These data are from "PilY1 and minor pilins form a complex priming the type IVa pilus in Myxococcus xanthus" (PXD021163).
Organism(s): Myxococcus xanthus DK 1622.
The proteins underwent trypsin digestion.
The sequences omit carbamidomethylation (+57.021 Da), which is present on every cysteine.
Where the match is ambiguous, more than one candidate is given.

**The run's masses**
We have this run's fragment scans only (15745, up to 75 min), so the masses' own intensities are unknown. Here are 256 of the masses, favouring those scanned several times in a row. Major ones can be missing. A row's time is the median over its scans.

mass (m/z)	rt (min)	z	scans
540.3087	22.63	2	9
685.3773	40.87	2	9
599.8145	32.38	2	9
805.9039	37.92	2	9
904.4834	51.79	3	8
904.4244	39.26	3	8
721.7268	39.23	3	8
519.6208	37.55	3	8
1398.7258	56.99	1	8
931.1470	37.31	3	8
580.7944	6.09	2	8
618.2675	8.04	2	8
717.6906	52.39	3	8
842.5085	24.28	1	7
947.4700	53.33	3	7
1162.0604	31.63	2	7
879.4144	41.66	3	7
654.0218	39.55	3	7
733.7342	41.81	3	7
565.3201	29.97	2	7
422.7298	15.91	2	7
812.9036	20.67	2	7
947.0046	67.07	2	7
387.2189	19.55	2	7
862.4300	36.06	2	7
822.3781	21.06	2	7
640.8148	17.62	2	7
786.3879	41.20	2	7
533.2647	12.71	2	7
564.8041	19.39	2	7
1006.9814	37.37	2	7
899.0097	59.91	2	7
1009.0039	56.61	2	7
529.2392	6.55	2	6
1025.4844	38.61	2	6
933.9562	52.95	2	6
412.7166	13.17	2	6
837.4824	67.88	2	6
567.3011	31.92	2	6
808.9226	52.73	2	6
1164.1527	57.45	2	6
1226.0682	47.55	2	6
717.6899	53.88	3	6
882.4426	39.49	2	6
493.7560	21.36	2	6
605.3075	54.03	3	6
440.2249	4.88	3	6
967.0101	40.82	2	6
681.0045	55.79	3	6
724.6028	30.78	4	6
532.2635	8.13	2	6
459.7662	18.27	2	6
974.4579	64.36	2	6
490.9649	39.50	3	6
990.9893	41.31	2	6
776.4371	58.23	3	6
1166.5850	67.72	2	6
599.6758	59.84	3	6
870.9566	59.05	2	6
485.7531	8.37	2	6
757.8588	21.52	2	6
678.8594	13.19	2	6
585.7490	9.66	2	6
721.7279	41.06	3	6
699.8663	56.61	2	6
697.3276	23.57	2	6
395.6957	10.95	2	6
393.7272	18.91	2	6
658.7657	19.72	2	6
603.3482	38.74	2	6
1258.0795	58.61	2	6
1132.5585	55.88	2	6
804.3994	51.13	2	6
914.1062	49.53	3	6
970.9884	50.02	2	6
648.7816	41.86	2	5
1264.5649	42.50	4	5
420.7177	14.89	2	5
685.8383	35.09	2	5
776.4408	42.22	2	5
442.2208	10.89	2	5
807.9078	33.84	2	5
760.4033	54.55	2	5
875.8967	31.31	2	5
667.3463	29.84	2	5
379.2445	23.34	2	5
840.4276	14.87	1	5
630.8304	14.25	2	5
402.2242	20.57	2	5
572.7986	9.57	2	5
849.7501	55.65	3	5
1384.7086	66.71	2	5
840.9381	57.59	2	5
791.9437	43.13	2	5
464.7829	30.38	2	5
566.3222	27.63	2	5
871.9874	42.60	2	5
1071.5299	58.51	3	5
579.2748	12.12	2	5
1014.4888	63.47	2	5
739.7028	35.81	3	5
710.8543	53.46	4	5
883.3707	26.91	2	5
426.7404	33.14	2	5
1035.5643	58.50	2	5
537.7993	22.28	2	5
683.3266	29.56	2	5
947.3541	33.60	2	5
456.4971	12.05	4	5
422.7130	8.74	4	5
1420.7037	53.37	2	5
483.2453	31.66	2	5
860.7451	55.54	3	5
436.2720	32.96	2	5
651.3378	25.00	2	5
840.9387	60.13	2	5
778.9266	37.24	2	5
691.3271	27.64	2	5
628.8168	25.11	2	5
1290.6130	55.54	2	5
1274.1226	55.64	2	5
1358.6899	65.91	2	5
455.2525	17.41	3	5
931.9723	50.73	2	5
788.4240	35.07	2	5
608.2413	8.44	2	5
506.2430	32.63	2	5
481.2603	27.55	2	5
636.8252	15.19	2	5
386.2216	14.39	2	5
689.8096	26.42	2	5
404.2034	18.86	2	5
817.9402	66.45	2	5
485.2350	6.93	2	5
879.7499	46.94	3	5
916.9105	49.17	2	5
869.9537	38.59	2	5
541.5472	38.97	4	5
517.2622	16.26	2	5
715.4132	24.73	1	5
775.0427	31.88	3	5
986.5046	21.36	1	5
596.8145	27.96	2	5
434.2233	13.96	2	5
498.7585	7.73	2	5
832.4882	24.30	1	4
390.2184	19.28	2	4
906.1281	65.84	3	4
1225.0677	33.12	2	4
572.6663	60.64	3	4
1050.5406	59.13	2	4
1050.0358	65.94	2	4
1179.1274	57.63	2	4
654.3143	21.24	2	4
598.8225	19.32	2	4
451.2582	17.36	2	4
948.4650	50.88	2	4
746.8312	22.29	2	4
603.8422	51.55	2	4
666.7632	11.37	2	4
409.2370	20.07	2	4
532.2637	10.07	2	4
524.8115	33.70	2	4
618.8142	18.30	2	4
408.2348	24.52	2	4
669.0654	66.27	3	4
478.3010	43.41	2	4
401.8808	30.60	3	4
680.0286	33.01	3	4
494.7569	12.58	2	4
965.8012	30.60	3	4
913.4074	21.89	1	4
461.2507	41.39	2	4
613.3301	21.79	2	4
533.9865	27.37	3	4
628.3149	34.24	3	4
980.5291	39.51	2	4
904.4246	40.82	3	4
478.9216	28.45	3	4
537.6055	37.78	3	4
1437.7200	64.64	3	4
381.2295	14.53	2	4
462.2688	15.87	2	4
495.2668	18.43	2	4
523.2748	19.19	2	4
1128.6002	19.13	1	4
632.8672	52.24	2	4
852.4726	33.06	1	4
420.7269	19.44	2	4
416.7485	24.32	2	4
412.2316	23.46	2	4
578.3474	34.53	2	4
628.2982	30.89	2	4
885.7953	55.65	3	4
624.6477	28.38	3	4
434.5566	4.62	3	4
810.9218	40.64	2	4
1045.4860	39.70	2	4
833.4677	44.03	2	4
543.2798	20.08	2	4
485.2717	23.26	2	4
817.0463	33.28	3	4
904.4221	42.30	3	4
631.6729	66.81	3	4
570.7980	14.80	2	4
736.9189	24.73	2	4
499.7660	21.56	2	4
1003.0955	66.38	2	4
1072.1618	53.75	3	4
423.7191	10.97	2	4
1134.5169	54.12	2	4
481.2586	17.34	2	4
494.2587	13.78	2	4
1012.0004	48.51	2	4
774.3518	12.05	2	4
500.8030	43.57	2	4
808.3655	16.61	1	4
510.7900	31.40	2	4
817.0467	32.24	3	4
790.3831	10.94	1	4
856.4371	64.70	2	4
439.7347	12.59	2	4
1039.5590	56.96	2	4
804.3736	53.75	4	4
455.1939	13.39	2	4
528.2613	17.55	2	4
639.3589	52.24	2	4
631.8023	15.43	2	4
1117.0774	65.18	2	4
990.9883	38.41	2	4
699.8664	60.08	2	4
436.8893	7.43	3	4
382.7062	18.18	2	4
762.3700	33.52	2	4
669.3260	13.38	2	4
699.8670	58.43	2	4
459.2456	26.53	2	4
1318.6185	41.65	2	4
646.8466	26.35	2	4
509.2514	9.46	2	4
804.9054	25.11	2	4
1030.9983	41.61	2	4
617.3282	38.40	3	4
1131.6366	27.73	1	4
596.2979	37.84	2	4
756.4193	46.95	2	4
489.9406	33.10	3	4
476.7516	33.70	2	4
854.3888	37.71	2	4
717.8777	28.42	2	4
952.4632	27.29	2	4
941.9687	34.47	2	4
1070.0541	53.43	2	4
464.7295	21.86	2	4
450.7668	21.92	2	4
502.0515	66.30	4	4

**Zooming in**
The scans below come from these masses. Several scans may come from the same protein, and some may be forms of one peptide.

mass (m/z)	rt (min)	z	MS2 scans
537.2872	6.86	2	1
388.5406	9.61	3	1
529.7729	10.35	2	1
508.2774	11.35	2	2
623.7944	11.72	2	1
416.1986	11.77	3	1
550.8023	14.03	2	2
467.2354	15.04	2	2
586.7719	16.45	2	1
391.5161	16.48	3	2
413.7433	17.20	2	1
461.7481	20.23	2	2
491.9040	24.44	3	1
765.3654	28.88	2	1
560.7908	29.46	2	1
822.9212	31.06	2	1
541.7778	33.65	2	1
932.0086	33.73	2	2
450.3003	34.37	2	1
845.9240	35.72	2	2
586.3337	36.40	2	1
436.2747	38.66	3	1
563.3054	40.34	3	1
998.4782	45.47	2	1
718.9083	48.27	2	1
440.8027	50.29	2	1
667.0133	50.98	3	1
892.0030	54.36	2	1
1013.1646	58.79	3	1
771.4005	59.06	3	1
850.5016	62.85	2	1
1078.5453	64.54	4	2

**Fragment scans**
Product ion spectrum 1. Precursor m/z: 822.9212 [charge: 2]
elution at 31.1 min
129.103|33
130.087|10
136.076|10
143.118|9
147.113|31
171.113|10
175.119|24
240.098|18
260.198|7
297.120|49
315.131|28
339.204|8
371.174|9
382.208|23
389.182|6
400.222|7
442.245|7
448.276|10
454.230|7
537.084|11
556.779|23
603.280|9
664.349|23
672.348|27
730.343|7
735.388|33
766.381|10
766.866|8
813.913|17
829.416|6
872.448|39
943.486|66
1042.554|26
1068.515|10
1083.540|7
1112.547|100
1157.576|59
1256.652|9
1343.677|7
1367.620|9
Call: LGMSVDVAHASESTLK, 90%
Assignments: 147.113 y1 | 260.198 y2 | 448.276 y4 | 664.349 y6 | 735.388 y7 | 872.448 y8 | 943.486 y9 | 1042.554 y10 | 1157.576 y11 | 1256.652 y12 | 1343.677 y13 | 672.348 y13^2+ | 766.381 y15^2+ | 171.113 b2 | 389.182 b4 | 603.280 b6 | 1068.515 b11 | 129.103 y1-H2O | 130.087 y1-NH3 | 371.174 b4-H2O | 1367.620 b14-H2O | 143.118 a2 | 813.913 prec-H2O^2+

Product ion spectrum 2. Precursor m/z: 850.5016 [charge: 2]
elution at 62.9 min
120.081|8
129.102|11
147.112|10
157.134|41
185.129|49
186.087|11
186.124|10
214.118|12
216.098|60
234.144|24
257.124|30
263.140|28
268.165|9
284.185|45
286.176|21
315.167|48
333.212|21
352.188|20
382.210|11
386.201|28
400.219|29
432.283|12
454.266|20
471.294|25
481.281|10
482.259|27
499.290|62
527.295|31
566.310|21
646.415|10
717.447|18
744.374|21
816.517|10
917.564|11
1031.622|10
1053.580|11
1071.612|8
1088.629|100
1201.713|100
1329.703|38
Call: AITNVIGNTVATLVVSK, 99%
Assignments: 147.112 y1 | 234.144 y2 | 333.212 y3 | 432.283 y4 | 646.415 y6 | 717.447 y7 | 816.517 y8 | 917.564 y9 | 1031.622 y10 | 1088.629 y11 | 1201.713 y12 | 185.129 b2 | 286.176 b3 | 400.219 b4 | 499.290 b5 | 129.102 y1-H2O | 1071.612 y11-NH3 | 268.165 b3-H2O | 382.210 b4-H2O | 481.281 b5-H2O | 482.259 b5-NH3 | 157.134 a2 | 471.294 a5 | 186.124 int NV-CO | 214.118 int NV | 216.098 int TN | 315.167 int TNV | 386.201 int IGNT

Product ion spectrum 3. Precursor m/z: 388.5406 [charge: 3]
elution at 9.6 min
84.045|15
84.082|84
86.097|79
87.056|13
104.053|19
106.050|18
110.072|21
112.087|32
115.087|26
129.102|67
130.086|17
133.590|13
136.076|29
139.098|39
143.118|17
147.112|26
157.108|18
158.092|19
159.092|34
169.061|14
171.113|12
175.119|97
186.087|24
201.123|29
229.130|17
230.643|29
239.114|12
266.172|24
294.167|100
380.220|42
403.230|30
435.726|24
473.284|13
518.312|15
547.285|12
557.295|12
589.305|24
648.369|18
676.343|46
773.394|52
Call: RHPPSWVER, 99%
Assignments: 175.119 y1 | 403.230 y3 | 589.305 y4 | 676.343 y5 | 773.394 y6 | 435.726 y7^2+ | 294.167 b2 | 157.108 y1-H2O | 158.092 y1-NH3 | 557.295 b5-H2O | 266.172 a2 | 84.045 imm E-H2O | 110.072 imm H | 112.087 imm R-NH3 | 159.092 imm W

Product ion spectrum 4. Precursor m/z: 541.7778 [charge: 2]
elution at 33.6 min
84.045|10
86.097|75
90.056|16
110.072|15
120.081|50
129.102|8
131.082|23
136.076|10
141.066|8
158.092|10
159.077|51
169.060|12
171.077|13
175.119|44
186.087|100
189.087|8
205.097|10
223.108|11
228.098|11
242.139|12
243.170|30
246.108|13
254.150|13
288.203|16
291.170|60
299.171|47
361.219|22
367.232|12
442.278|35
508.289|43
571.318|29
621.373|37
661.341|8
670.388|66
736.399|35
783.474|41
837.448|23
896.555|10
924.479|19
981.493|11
Call: TGSTDLFSVR, 99%
Assignments: 175.119 y1 | 361.219 y3 | 508.289 y4 | 621.373 y5 | 736.399 y6 | 837.448 y7 | 924.479 y8 | 981.493 y9 | 159.077 b2 | 246.108 b3 | 158.092 y1-NH3 | 141.066 b2-H2O | 228.098 b3-H2O | 131.082 a2 | 171.077 int ST-H2O | 189.087 int ST | 86.097 imm L/I | 120.081 imm F
Likely interfering peptide: ANLLVEPVAR, charge 2, m/z 541.32; its peaks: 186.087 b2 | 299.171 b3 | 442.278 y4 | 571.318 y5 | 670.388 y6 | 783.474 y7 | 896.555 y8

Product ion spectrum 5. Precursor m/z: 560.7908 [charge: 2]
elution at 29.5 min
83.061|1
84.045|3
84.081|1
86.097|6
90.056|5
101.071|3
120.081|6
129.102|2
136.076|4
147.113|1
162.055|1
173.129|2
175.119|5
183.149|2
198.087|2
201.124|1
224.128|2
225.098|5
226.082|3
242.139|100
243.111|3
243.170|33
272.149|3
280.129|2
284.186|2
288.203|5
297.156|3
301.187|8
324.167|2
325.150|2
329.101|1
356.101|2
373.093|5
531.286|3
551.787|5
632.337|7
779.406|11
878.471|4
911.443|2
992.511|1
Call: QNVFTNELR, 99%
Assignments: 175.119 y1 | 288.203 y2 | 531.286 y4 | 632.337 y5 | 779.406 y6 | 878.471 y7 | 992.511 y8 | 243.111 b2 | 225.098 b2-H2O | 226.082 b2-NH3 | 324.167 b3-H2O | 325.150 b3-NH3 | 101.071 a1 | 551.787 prec-H2O^2+ | 84.045 imm E-H2O | 86.097 imm L/I | 120.081 imm F

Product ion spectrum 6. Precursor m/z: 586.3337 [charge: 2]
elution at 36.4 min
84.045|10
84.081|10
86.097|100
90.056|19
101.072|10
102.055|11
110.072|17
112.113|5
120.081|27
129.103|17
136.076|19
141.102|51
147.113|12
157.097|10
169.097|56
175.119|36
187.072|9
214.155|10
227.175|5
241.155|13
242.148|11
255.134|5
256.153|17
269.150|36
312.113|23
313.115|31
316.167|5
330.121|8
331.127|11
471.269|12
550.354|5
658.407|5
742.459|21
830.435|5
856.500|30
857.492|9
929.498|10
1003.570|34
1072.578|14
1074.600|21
Call: PAFNGGQLVIR, 99%
Assignments: 175.119 y1 | 742.459 y7 | 856.500 y8 | 1003.570 y9 | 1074.600 y10 | 169.097 b2 | 316.167 b3 | 141.102 a2 | 214.155 int QL-CO | 242.148 int QL | 84.045 imm Q-NH3 | 86.097 imm L/I | 101.072 imm Q | 120.081 imm F

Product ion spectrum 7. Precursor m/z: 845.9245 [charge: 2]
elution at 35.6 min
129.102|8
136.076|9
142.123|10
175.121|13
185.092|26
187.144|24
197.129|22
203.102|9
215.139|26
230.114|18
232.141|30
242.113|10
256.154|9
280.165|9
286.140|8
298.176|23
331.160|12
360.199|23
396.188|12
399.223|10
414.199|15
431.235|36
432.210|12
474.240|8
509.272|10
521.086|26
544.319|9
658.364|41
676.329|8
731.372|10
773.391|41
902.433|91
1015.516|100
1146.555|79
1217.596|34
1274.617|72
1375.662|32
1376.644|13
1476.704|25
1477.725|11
Call: ITTTGAMLEDNLAQGR, 99%
Assignments: 175.121 y1 | 232.141 y2 | 360.199 y3 | 431.235 y4 | 544.319 y5 | 658.364 y6 | 773.391 y7 | 902.433 y8 | 1015.516 y9 | 1146.555 y10 | 1217.596 y11 | 1274.617 y12 | 1375.662 y13 | 1476.704 y14 | 215.139 b2 | 676.329 b7 | 197.129 b2-H2O | 298.176 b3-H2O | 399.223 b4-H2O | 187.144 a2 | 185.092 int TT-H2O | 203.102 int TT | 230.114 int TGA | 331.160 int TTGA | 414.199 int DNLA

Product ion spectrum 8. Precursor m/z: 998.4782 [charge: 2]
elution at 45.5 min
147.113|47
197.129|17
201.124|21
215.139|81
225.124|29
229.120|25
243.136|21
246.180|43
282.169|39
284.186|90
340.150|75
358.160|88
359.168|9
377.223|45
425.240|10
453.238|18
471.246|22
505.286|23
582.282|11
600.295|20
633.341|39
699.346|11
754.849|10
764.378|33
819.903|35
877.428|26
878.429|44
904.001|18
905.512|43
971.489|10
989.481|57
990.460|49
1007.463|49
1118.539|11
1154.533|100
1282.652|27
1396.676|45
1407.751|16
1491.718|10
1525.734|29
Call: EIDLENKFENMGAQMVK, 99%
Assignments: 147.113 y1 | 246.180 y2 | 377.223 y3 | 505.286 y4 | 633.341 y6 | 764.378 y7 | 878.429 y8 | 1007.463 y9 | 1154.533 y10 | 1282.652 y11 | 1396.676 y12 | 1525.734 y13 | 819.903 y14^2+ | 877.428 y15^2+ | 243.136 b2 | 358.160 b3 | 471.246 b4 | 600.295 b5 | 989.481 b8 | 1118.539 b9 | 754.849 y13-NH3^2+ | 225.124 b2-H2O | 340.150 b3-H2O | 453.238 b4-H2O | 582.282 b5-H2O | 971.489 b8-H2O | 215.139 a2 | 201.124 int ID-CO | 229.120 int ID

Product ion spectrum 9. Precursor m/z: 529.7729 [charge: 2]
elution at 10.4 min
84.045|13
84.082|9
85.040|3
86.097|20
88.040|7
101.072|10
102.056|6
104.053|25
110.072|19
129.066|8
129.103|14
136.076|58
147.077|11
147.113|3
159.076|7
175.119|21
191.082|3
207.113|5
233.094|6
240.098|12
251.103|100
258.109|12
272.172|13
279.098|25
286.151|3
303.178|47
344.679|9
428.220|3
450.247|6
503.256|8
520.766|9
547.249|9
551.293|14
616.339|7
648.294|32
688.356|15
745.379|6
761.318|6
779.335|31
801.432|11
Call: EQIHTFQR, 99%
Assignments: 175.119 y1 | 303.178 y2 | 450.247 y3 | 551.293 y4 | 688.356 y5 | 344.679 y5^2+ | 801.432 y6 | 258.109 b2 | 286.151 y2-NH3 | 240.098 b2-H2O | 102.056 a1 | 520.766 prec-H2O^2+ | 84.045 imm E-H2O | 86.097 imm L/I | 101.072 imm Q | 110.072 imm H

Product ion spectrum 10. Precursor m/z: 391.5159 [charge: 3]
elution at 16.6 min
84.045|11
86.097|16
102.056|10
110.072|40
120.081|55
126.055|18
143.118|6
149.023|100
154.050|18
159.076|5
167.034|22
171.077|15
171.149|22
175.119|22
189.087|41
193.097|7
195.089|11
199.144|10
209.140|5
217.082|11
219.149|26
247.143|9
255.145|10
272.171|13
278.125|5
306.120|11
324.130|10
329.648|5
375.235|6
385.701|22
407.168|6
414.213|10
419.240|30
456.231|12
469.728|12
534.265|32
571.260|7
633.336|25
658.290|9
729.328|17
Call: SEEGHVDFPR, 99%
Assignments: 175.119 y1 | 272.171 y2 | 419.240 y3 | 534.265 y4 | 633.336 y5 | 385.701 y6^2+ | 414.213 y7^2+ | 217.082 b2 | 255.145 y2-NH3 | 469.728 y8-H2O^2+ | 189.087 a2 | 195.089 int GH | 306.120 int EGH-H2O | 324.130 int EGH | 84.045 imm E-H2O | 102.056 imm E | 110.072 imm H | 120.081 imm F

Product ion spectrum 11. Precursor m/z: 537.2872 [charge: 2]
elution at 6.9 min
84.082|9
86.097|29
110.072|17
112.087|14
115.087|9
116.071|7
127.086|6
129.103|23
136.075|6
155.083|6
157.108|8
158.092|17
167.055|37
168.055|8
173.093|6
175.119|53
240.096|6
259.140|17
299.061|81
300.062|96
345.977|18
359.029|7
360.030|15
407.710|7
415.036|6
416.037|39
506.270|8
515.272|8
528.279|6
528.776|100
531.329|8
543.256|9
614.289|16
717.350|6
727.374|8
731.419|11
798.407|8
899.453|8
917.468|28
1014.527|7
Call: RGEAEAIATR, 99%
Assignments: 175.119 y1 | 531.329 y5 | 731.419 y7 | 917.468 y9 | 543.256 b5 | 614.289 b6 | 727.374 b7 | 798.407 b8 | 899.453 b9 | 157.108 y1-H2O | 158.092 y1-NH3 | 259.140 y2-NH3 | 528.279 prec-H2O^2+ | 528.776 prec-NH3^2+ | 155.083 int AT-H2O | 173.093 int AT | 86.097 imm L/I | 112.087 imm R-NH3

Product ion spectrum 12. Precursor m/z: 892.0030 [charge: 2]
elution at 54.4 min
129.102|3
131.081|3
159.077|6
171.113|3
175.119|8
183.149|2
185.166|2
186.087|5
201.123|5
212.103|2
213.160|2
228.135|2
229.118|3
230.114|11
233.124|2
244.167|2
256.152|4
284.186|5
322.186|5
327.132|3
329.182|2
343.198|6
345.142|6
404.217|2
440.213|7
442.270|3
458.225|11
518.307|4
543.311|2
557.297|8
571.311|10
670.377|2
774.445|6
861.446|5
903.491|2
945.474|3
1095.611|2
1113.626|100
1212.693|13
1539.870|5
Call: LDTQLVPLEGGSATLLR, 90%
Assignments: 175.119 y1 | 774.445 y8 | 903.491 y9 | 1113.626 y11 | 1212.693 y12 | 229.118 b2 | 458.225 b4 | 571.311 b5 | 670.377 b6 | 1095.611 y11-H2O | 440.213 b4-H2O | 201.123 a2 | 543.311 a5 | 131.081 int SA-CO | 159.077 int SA | 185.166 int LV-CO | 212.103 int TQ-H2O | 213.160 int LV | 230.114 int TQ | 327.132 int DTQ-H2O | 343.198 int TQL | 345.142 int DTQ

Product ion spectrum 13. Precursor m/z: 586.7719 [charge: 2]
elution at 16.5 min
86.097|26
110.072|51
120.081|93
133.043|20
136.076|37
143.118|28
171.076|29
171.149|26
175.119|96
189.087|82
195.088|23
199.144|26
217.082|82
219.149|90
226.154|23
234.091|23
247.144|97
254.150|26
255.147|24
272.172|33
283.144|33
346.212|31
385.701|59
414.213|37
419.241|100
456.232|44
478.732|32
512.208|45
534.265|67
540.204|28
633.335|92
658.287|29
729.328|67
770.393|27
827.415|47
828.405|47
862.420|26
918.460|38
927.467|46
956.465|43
Same neutral mass as scan 10, in a different charge state and at about the same time. Shared peaks include that scan's b2, y1, y2, y3, y4, y5, y6^2+ and y7^2+.
Call: SEEGHVDFPR, 99%
Assignments: 175.119 y1 | 272.172 y2 | 419.241 y3 | 534.265 y4 | 633.335 y5 | 770.393 y6 | 385.701 y6^2+ | 827.415 y7 | 414.213 y7^2+ | 956.465 y8 | 478.732 y8^2+ | 217.082 b2 | 540.204 b5 | 255.147 y2-NH3 | 189.087 a2 | 512.208 a5 | 195.088 int GH | 110.072 imm H | 120.081 imm F

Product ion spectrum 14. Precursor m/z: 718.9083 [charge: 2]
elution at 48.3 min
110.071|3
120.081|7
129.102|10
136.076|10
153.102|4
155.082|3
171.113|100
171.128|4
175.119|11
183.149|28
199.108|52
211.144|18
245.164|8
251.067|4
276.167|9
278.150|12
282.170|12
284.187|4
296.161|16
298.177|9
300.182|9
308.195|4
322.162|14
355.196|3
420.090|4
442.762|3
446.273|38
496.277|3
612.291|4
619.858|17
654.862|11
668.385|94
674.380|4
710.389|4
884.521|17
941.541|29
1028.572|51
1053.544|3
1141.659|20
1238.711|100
Call: TPPLSGPILDGITR, 99%
Assignments: 175.119 y1 | 276.167 y2 | 446.273 y4 | 674.380 y6 | 884.521 y8 | 442.762 y8^2+ | 941.541 y9 | 1028.572 y10 | 1141.659 y11 | 1238.711 y12 | 619.858 y12^2+ | 668.385 y13^2+ | 199.108 b2 | 296.161 b3 | 496.277 b5 | 278.150 b3-H2O | 171.113 a2 | 710.389 prec-NH3^2+ | 155.082 int GP | 183.149 int PL-CO | 211.144 int PL | 298.177 int PLS | 308.195 int PPL | 355.196 int PLSG

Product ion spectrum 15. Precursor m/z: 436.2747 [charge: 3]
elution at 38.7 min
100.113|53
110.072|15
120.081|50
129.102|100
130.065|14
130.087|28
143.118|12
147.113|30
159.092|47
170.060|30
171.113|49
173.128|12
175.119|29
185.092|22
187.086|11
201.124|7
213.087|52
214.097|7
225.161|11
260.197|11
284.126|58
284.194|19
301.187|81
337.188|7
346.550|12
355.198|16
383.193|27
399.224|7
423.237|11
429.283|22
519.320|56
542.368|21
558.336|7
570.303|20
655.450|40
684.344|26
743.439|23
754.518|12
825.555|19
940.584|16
Call: IGVPDAVLLKPGK, 99%
Assignments: 147.113 y1 | 301.187 y3 | 429.283 y4 | 542.368 y5 | 655.450 y6 | 754.518 y7 | 825.555 y8 | 940.584 y9 | 519.320 y10^2+ | 346.550 y10^3+ | 171.113 b2 | 129.102 y1-H2O | 130.087 y1-NH3 | 143.118 a2 | 284.126 int PDA | 383.193 int VPDA | 399.224 int DAVL

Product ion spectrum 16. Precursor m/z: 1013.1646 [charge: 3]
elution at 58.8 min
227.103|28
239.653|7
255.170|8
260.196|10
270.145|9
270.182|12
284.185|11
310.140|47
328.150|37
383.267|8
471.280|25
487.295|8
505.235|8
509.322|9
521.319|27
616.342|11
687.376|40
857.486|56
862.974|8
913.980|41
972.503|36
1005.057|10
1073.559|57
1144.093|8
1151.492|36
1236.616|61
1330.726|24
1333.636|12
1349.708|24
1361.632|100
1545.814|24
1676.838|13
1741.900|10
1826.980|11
Call: STVDYADRNEPLPETLYTDGLAELQAR, 90%
Assignments: 487.295 y4 | 616.342 y5 | 687.376 y6 | 857.486 y8 | 972.503 y9 | 1073.559 y10 | 1236.616 y11 | 1349.708 y12 | 1676.838 y15 | 1151.492 b10 | 1361.632 b12 | 270.145 b3-H2O | 1333.636 a12 | 227.103 int EP | 310.140 int PET-H2O | 328.150 int PET

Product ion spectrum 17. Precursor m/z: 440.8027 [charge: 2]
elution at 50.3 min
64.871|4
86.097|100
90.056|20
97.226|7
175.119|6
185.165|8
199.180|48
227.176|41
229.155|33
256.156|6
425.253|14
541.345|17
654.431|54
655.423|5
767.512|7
Call: LLLVPGLR, 99%
Assignments: 175.119 y1 | 541.345 y5 | 654.431 y6 | 767.512 y7 | 227.176 b2 | 425.253 y4-NH3 | 199.180 a2 | 86.097 imm L/I

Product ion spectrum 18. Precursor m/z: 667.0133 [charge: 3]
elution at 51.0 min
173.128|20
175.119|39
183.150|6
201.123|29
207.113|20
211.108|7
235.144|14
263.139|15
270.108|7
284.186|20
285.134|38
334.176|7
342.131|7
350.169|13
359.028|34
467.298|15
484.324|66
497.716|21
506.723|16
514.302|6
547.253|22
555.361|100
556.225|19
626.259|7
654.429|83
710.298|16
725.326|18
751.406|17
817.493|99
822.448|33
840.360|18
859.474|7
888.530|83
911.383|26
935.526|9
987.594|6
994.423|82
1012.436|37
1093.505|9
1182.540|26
Call: FHPEDVDATVAYVAPLVR, 99%
Assignments: 175.119 y1 | 484.324 y4 | 555.361 y5 | 654.429 y6 | 817.493 y7 | 888.530 y8 | 987.594 y9 | 285.134 b2 | 626.259 b5 | 725.326 b6 | 840.360 b7 | 911.383 b8 | 1012.436 b9 | 506.723 b9^2+ | 1182.540 b11 | 467.298 y4-NH3 | 994.423 b9-H2O | 497.716 b9-H2O^2+ | 547.253 b10-H2O^2+ | 173.128 int TV-CO | 201.123 int TV | 235.144 int YV-CO | 263.139 int YV | 334.176 int VAY | 342.131 int PED | 556.225 int PEDVD

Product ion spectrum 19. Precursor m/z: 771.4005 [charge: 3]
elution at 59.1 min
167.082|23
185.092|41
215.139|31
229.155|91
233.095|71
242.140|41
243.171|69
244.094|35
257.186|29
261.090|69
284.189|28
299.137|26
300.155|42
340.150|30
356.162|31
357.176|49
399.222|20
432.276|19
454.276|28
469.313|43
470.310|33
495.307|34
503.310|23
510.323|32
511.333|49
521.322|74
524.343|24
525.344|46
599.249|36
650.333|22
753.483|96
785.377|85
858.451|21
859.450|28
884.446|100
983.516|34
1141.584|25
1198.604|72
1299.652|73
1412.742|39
Call: EMLQDIAVLTGGTVVSEDLGHK, 90%
Assignments: 454.276 y4 | 785.377 y7 | 884.446 y8 | 983.516 y9 | 1141.584 y11 | 1198.604 y12 | 1299.652 y13 | 650.333 y13^2+ | 1412.742 y14 | 261.090 b2 | 356.162 b3-H2O | 599.249 b5-H2O | 233.095 a2 | 300.155 int DIA | 357.176 int LQD | 399.222 int DIAV

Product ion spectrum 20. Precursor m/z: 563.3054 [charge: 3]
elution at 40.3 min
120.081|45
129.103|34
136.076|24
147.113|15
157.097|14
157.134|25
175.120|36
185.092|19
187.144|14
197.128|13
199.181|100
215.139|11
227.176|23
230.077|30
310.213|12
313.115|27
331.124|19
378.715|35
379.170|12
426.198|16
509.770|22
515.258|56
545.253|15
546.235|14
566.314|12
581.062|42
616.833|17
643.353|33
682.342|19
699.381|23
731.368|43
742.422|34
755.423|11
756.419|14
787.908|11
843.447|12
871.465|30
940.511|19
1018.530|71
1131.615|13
Call: LLNDTIFEVKPNER, 99%
Assignments: 175.120 y1 | 515.258 y4 | 643.353 y5 | 742.422 y6 | 871.465 y7 | 1018.530 y8 | 509.770 y8^2+ | 1131.615 y9 | 566.314 y9^2+ | 616.833 y10^2+ | 731.368 y12^2+ | 787.908 y13^2+ | 227.176 b2 | 199.181 a2 | 187.144 int TI-CO | 197.128 int TI-H2O | 215.139 int TI | 230.077 int ND | 313.115 int NDT-H2O | 331.124 int NDT | 120.081 imm F

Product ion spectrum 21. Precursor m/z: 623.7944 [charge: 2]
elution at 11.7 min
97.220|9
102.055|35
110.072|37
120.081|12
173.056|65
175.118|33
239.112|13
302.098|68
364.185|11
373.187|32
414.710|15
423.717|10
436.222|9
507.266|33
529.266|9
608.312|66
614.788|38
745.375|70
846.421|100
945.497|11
Call: GDEVTHTAFNR, 99%
Assignments: 175.118 y1 | 436.222 y3 | 507.266 y4 | 608.312 y5 | 745.375 y6 | 373.187 y6^2+ | 846.421 y7 | 423.717 y7^2+ | 945.497 y8 | 173.056 b2 | 302.098 b3 | 364.185 y6-H2O^2+ | 414.710 y7-H2O^2+ | 614.788 prec-H2O^2+ | 239.112 int TH | 102.055 imm E | 110.072 imm H | 120.081 imm F

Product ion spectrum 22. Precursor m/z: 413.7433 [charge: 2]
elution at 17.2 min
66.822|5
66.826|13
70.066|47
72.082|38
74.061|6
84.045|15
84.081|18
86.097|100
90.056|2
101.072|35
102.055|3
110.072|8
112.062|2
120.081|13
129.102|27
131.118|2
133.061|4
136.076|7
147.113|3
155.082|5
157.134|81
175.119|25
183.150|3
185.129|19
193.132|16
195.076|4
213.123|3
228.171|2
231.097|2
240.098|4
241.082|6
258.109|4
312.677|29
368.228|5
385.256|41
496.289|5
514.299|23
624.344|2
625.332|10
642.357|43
Call: ALQEPLR, 99%
Assignments: 175.119 y1 | 385.256 y3 | 514.299 y4 | 642.357 y5 | 185.129 b2 | 368.228 y3-NH3 | 496.289 y4-H2O | 624.344 y5-H2O | 625.332 y5-NH3 | 312.677 y5-H2O^2+ | 157.134 a2 | 240.098 int QE-H2O | 258.109 int QE | 70.066 imm P | 84.045 imm E-H2O | 86.097 imm L/I | 101.072 imm Q | 102.055 imm E

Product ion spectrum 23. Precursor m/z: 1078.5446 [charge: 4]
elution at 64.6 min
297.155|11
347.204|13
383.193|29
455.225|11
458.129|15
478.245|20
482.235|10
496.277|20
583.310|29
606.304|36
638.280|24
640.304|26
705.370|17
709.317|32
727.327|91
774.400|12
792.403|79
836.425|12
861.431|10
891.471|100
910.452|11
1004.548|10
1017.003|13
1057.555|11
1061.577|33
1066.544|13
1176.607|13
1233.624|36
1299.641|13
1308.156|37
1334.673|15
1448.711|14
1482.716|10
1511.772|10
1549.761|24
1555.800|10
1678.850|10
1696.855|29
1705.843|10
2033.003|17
Call: GQPQAGTPVSFTLESPVPGVELSPTEGVTNTGDGIVSVQMTAR, 90%
Assignments: 347.204 y3 | 478.245 y4 | 606.304 y5 | 705.370 y6 | 792.403 y7 | 891.471 y8 | 1004.548 y9 | 1061.577 y10 | 1176.607 y11 | 1233.624 y12 | 1334.673 y13 | 1448.711 y14 | 1549.761 y15 | 1705.843 y17 | 2033.003 y20 | 1017.003 y20^2+ | 1308.156 y26^2+ | 482.235 b5 | 640.304 b7 | 836.425 b9 | 1696.855 b17 | 1299.641 y26-NH3^2+ | 1482.716 b15-H2O | 1678.850 b17-H2O | 297.155 int PQA | 383.193 int PGVE | 455.225 int PQAGT | 496.277 int PGVEL | 583.310 int PGVELS

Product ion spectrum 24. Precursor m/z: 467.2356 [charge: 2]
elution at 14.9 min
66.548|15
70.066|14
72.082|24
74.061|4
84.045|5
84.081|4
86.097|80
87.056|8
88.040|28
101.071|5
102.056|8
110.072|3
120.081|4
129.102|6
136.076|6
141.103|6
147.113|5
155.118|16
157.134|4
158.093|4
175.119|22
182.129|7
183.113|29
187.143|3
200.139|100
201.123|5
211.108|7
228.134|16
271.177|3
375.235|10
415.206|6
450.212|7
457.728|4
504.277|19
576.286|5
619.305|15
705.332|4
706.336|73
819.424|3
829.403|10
Call: NLSDESLR, 99%
Assignments: 175.119 y1 | 375.235 y3 | 504.277 y4 | 619.305 y5 | 706.336 y6 | 819.424 y7 | 228.134 b2 | 158.093 y1-NH3 | 271.177 y2-NH3 | 211.108 b2-NH3 | 87.056 a1 | 200.139 a2 | 183.113 int LS-H2O | 201.123 int LS | 84.045 imm E-H2O | 86.097 imm L/I | 88.040 imm D | 102.056 imm E

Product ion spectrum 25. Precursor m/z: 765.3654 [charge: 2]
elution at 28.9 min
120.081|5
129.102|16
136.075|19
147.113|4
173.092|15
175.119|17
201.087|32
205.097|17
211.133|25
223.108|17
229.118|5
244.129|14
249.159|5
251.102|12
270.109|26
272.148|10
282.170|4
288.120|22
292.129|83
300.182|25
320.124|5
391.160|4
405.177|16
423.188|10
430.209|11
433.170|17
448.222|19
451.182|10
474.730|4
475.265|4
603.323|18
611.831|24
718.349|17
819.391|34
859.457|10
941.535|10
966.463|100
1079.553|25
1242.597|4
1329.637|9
Call: AESYIFTDQTQAR, 99%
Assignments: 175.119 y1 | 475.265 y4 | 603.323 y5 | 718.349 y6 | 819.391 y7 | 966.463 y8 | 1079.553 y9 | 1242.597 y10 | 1329.637 y11 | 201.087 b2 | 288.120 b3 | 451.182 b4 | 474.730 y8-H2O^2+ | 270.109 b3-H2O | 433.170 b4-H2O | 173.092 a2 | 423.188 a4 | 223.108 int SY-CO | 251.102 int SY | 120.081 imm F | 136.075 imm Y

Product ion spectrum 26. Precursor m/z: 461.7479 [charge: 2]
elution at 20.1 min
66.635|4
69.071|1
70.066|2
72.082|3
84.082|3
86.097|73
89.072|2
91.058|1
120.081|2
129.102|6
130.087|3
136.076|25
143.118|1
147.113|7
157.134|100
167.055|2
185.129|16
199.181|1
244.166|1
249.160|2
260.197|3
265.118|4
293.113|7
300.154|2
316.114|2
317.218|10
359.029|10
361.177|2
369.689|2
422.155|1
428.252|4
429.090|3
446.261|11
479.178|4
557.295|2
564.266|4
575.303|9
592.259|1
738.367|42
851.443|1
Call: AIYEEGLK, 99%
Assignments: 147.113 y1 | 260.197 y2 | 317.218 y3 | 446.261 y4 | 575.303 y5 | 738.367 y6 | 369.689 y6^2+ | 851.443 y7 | 185.129 b2 | 129.102 y1-H2O | 130.087 y1-NH3 | 428.252 y4-H2O | 557.295 y5-H2O | 361.177 y6-NH3^2+ | 157.134 a2 | 265.118 int YE-CO | 293.113 int YE | 300.154 int EGL | 316.114 int EEG | 422.155 int YEE | 479.178 int YEEG | 84.082 imm K-NH3 | 86.097 imm L/I | 136.076 imm Y

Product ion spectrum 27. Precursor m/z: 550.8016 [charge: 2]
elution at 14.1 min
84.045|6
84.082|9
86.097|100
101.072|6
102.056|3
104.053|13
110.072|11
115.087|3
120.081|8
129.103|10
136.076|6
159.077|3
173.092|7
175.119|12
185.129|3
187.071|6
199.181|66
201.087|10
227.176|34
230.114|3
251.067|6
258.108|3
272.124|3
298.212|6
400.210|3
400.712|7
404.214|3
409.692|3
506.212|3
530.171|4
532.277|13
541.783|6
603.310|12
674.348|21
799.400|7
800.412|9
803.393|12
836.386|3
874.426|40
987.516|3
Call: LLAEAAGAQEK, 99%
Assignments: 404.214 y3 | 532.277 y5 | 603.310 y6 | 674.348 y7 | 803.393 y8 | 874.426 y9 | 987.516 y10 | 227.176 b2 | 298.212 b3 | 129.103 y1-H2O | 199.181 a2 | 173.092 int AE-CO | 185.129 int LA | 201.087 int AE | 230.114 int QE-CO | 258.108 int QE | 272.124 int AEA | 84.045 imm E-H2O | 84.082 imm K-NH3 | 86.097 imm L/I | 101.072 imm Q | 102.056 imm E

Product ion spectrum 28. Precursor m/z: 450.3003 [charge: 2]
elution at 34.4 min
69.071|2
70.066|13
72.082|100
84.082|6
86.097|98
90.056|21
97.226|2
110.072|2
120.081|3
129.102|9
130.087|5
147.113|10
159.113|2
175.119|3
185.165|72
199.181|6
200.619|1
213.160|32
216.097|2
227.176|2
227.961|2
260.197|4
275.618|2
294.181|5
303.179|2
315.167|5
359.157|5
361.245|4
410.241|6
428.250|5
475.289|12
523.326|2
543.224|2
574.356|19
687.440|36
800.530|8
Call: VLIVNTLK, 99%
Assignments: 147.113 y1 | 260.197 y2 | 361.245 y3 | 475.289 y4 | 574.356 y5 | 687.440 y6 | 800.530 y7 | 213.160 b2 | 129.102 y1-H2O | 130.087 y1-NH3 | 185.165 a2 | 199.181 int LI-CO | 216.097 int NT | 227.176 int LI | 315.167 int VNT | 428.250 int IVNT | 72.082 imm V | 84.082 imm K-NH3 | 86.097 imm L/I

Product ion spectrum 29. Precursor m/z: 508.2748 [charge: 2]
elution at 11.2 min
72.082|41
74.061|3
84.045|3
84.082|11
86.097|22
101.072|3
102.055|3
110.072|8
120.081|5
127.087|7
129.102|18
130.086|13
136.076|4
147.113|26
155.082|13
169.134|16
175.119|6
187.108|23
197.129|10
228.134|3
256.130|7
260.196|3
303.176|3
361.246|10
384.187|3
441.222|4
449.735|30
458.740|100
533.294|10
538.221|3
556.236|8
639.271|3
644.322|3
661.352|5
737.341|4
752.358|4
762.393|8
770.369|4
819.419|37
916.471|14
Call: VPGTQGDTLK, 99%
Assignments: 147.113 y1 | 260.196 y2 | 361.246 y3 | 533.294 y5 | 661.352 y6 | 762.393 y7 | 819.419 y8 | 916.471 y9 | 458.740 y9^2+ | 197.129 b2 | 129.102 y1-H2O | 130.086 y1-NH3 | 644.322 y6-NH3 | 449.735 y9-H2O^2+ | 169.134 a2 | 127.087 int PG-CO | 155.082 int PG | 256.130 int PGT | 384.187 int PGTQ | 556.236 int PGTQGD | 72.082 imm V | 74.061 imm T | 84.045 imm Q-NH3 | 84.082 imm K-NH3 | 86.097 imm L/I | 101.072 imm Q

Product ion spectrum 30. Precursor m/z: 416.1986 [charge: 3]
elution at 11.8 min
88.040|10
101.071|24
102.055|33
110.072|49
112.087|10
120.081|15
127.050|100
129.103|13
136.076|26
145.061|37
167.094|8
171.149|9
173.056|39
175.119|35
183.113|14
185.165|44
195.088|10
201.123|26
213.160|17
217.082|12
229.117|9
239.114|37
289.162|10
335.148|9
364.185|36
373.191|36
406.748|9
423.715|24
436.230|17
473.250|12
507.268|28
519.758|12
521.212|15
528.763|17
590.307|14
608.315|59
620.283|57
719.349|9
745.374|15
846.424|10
Same neutral mass as scan 21, in a different charge state and at about the same time. Recurring here: scan 21's y1, y3, y4, y5, y6, y6^2+, y7 and y7^2+.
Call: GDEVTHTAFNR, 99%
Assignments: 175.119 y1 | 289.162 y2 | 436.230 y3 | 507.268 y4 | 608.315 y5 | 745.374 y6 | 373.191 y6^2+ | 846.424 y7 | 423.715 y7^2+ | 473.250 y8^2+ | 173.056 b2 | 590.307 y5-H2O | 364.185 y6-H2O^2+ | 528.763 y9-H2O^2+ | 145.061 a2 | 183.113 int VT-H2O | 201.123 int VT | 229.117 int EV | 239.114 int TH | 88.040 imm D | 102.055 imm E | 110.072 imm H | 112.087 imm R-NH3 | 120.081 imm F

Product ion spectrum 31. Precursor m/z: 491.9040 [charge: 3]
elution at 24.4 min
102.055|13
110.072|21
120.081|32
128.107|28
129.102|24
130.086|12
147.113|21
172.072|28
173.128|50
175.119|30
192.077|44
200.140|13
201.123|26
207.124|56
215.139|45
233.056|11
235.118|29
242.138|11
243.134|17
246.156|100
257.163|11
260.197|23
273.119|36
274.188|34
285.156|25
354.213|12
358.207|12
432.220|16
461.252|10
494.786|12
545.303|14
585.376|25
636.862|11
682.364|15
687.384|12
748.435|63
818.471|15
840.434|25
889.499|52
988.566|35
Call: LEDFEGTHIADAR, 99%
Assignments: 175.119 y1 | 246.156 y2 | 432.220 y4 | 545.303 y5 | 682.364 y6 | 840.434 y8 | 243.134 b2 | 215.139 a2 | 102.055 imm E | 110.072 imm H | 120.081 imm F

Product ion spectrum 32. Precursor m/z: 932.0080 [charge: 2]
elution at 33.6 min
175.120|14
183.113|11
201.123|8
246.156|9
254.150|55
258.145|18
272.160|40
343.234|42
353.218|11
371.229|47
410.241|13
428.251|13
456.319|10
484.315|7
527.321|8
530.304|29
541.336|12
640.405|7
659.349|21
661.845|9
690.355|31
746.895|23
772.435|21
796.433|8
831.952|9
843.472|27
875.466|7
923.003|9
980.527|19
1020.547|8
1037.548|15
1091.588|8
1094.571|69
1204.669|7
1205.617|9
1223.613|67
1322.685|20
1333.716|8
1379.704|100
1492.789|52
Call: LSAVLGVEGGHAIEGQVAR, 99%
Assignments: 175.120 y1 | 246.156 y2 | 530.304 y5 | 659.349 y6 | 772.435 y7 | 843.472 y8 | 980.527 y9 | 1037.548 y10 | 1094.571 y11 | 1223.613 y12 | 1322.685 y13 | 661.845 y13^2+ | 1379.704 y14 | 690.355 y14^2+ | 1492.789 y15 | 746.895 y15^2+ | 796.433 y16^2+ | 831.952 y17^2+ | 875.466 y18^2+ | 201.123 b2 | 272.160 b3 | 371.229 b4 | 484.315 b5 | 541.336 b6 | 640.405 b7 | 1020.547 b11 | 1091.588 b12 | 1204.669 b13 | 1333.716 b14 | 183.113 b2-H2O | 254.150 b3-H2O | 353.218 b4-H2O | 343.234 a4 | 456.319 a5 | 923.003 prec-H2O^2+ | 258.145 int SAV

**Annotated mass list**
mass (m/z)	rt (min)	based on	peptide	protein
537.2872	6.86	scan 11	RGEAEAIATR	Inner membrane protein YqiK (Q1D6G2)
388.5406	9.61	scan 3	RHPPSWVER	Peptidase, M19 (Membrane dipeptidase) family (Q1D7A1)
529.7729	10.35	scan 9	EQIHTFQR	Peptidase, S37 family (Q1DA49)
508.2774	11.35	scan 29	VPGTQGDTLK	TonB family protein (Q1DE06)
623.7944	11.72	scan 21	GDEVTHTAFNR	Phosphate transport regulator (Q1DA21)
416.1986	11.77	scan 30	GDEVTHTAFNR	Phosphate transport regulator (Q1DA21)
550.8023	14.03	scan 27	LLAEAAGAQEK	Inner membrane protein YqiK (Q1D6G2)
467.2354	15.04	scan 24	NLSDESLR	Peptidase, M19 (Membrane dipeptidase) family (Q1D7A1)
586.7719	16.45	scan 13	SEEGHVDFPR	Peptidase, M19 (Membrane dipeptidase) family (Q1D7A1)
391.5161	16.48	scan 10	SEEGHVDFPR	Peptidase, M19 (Membrane dipeptidase) family (Q1D7A1)
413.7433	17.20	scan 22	ALQEPLR	groEL1
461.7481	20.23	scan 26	AIYEEGLK	groEL1
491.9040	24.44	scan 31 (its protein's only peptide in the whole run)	LEDFEGTHIADAR	DUF4442 domain-containing protein (Q1DDZ5) (rests on one peptide)
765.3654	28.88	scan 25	AESYIFTDQTQAR	TonB family protein (Q1DE06)
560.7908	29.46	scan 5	QNVFTNELR	Inner membrane protein YqiK (Q1D6G2)
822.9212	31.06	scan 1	LGMSVDVAHASESTLK	Peptidase, M19 (Membrane dipeptidase) family (Q1D7A1)
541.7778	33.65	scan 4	TGSTDLFSVR	DUF481 domain-containing protein (Q1DEN5)
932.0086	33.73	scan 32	LSAVLGVEGGHAIEGQVAR	Peptidase, M19 (Membrane dipeptidase) family (Q1D7A1)
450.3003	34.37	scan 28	VLIVNTLK	Inner membrane protein YqiK (Q1D6G2)
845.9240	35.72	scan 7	ITTTGAMLEDNLAQGR	Peptidase, M19 (Membrane dipeptidase) family (Q1D7A1)
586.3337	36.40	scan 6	PAFNGGQLVIR	TonB family protein (Q1DE06)
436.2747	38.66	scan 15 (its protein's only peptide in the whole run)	IGVPDAVLLKPGK	Response regulator (Q1D4L6) (rests on one peptide)
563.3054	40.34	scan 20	LLNDTIFEVKPNER	DUF481 domain-containing protein (Q1DEN5)
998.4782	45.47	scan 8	EIDLENKFENMGAQMVK	groEL1
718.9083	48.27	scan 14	TPPLSGPILDGITR	ilvE
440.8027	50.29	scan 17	LLLVPGLR	TonB family protein (Q1DE06)
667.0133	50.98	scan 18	FHPEDVDATVAYVAPLVR	Peptidase, S37 family (Q1DA49)
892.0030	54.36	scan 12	LDTQLVPLEGGSATLLR	Serine/threonine protein kinase (Q1D0I9)
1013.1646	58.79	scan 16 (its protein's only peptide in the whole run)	STVDYADRNEPLPETLYTDGLAELQAR	Uncharacterized protein (Q1DBS0) (rests on one peptide)
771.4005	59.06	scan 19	EMLQDIAVLTGGTVVSEDLGHK	groEL1
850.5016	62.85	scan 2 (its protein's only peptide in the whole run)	AITNVIGNTVATLVVSK	Sodium:dicarboxylate symporter family protein (Q1D844) (rests on one peptide)
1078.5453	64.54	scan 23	GQPQAGTPVSFTLESPVPGVELSPTEGVTNTGDGIVSVQMTAR	-

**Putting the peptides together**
- Scans 1, 3, 7, 10, 13, 24 and 32: 6 peptides of Peptidase, M19 (Membrane dipeptidase) family (MXAN_3273, Q1D7A1). These scans cover residues 51-60, 125-159, 208-223, 249-256 and 330-338 of its 354 residues.
- Scans 4 and 20: 2 peptides of DUF481 domain-containing protein (MXAN_0620, Q1DEN5). These scans cover residues 52-61 and 211-224 of its 258 residues.
- Scans 5, 11, 27 and 28: 4 peptides of Inner membrane protein YqiK (MXAN_3571, Q1D6G2). These scans cover residues 38-45, 212-220, 501-511 and 529-538 of its 722 residues.
- Scans 6, 17, 25 and 29: 4 peptides of TonB family protein (MXAN_0856, Q1DE06). These scans cover residues 254-263, 274-284 and 580-600 of its 871 residues.
- Scans 8, 19, 22 and 26: 4 peptides of Chaperonin GroEL 1 (groEL1, Q1D3Y5). These scans cover residues 59-75, 98-105, 287-308 and 445-451 of its 547 residues.
- Scans 9 and 18: 2 peptides of Peptidase, S37 family (MXAN_2253, Q1DA49). These scans cover residues 369-386 and 409-416 of its 661 residues.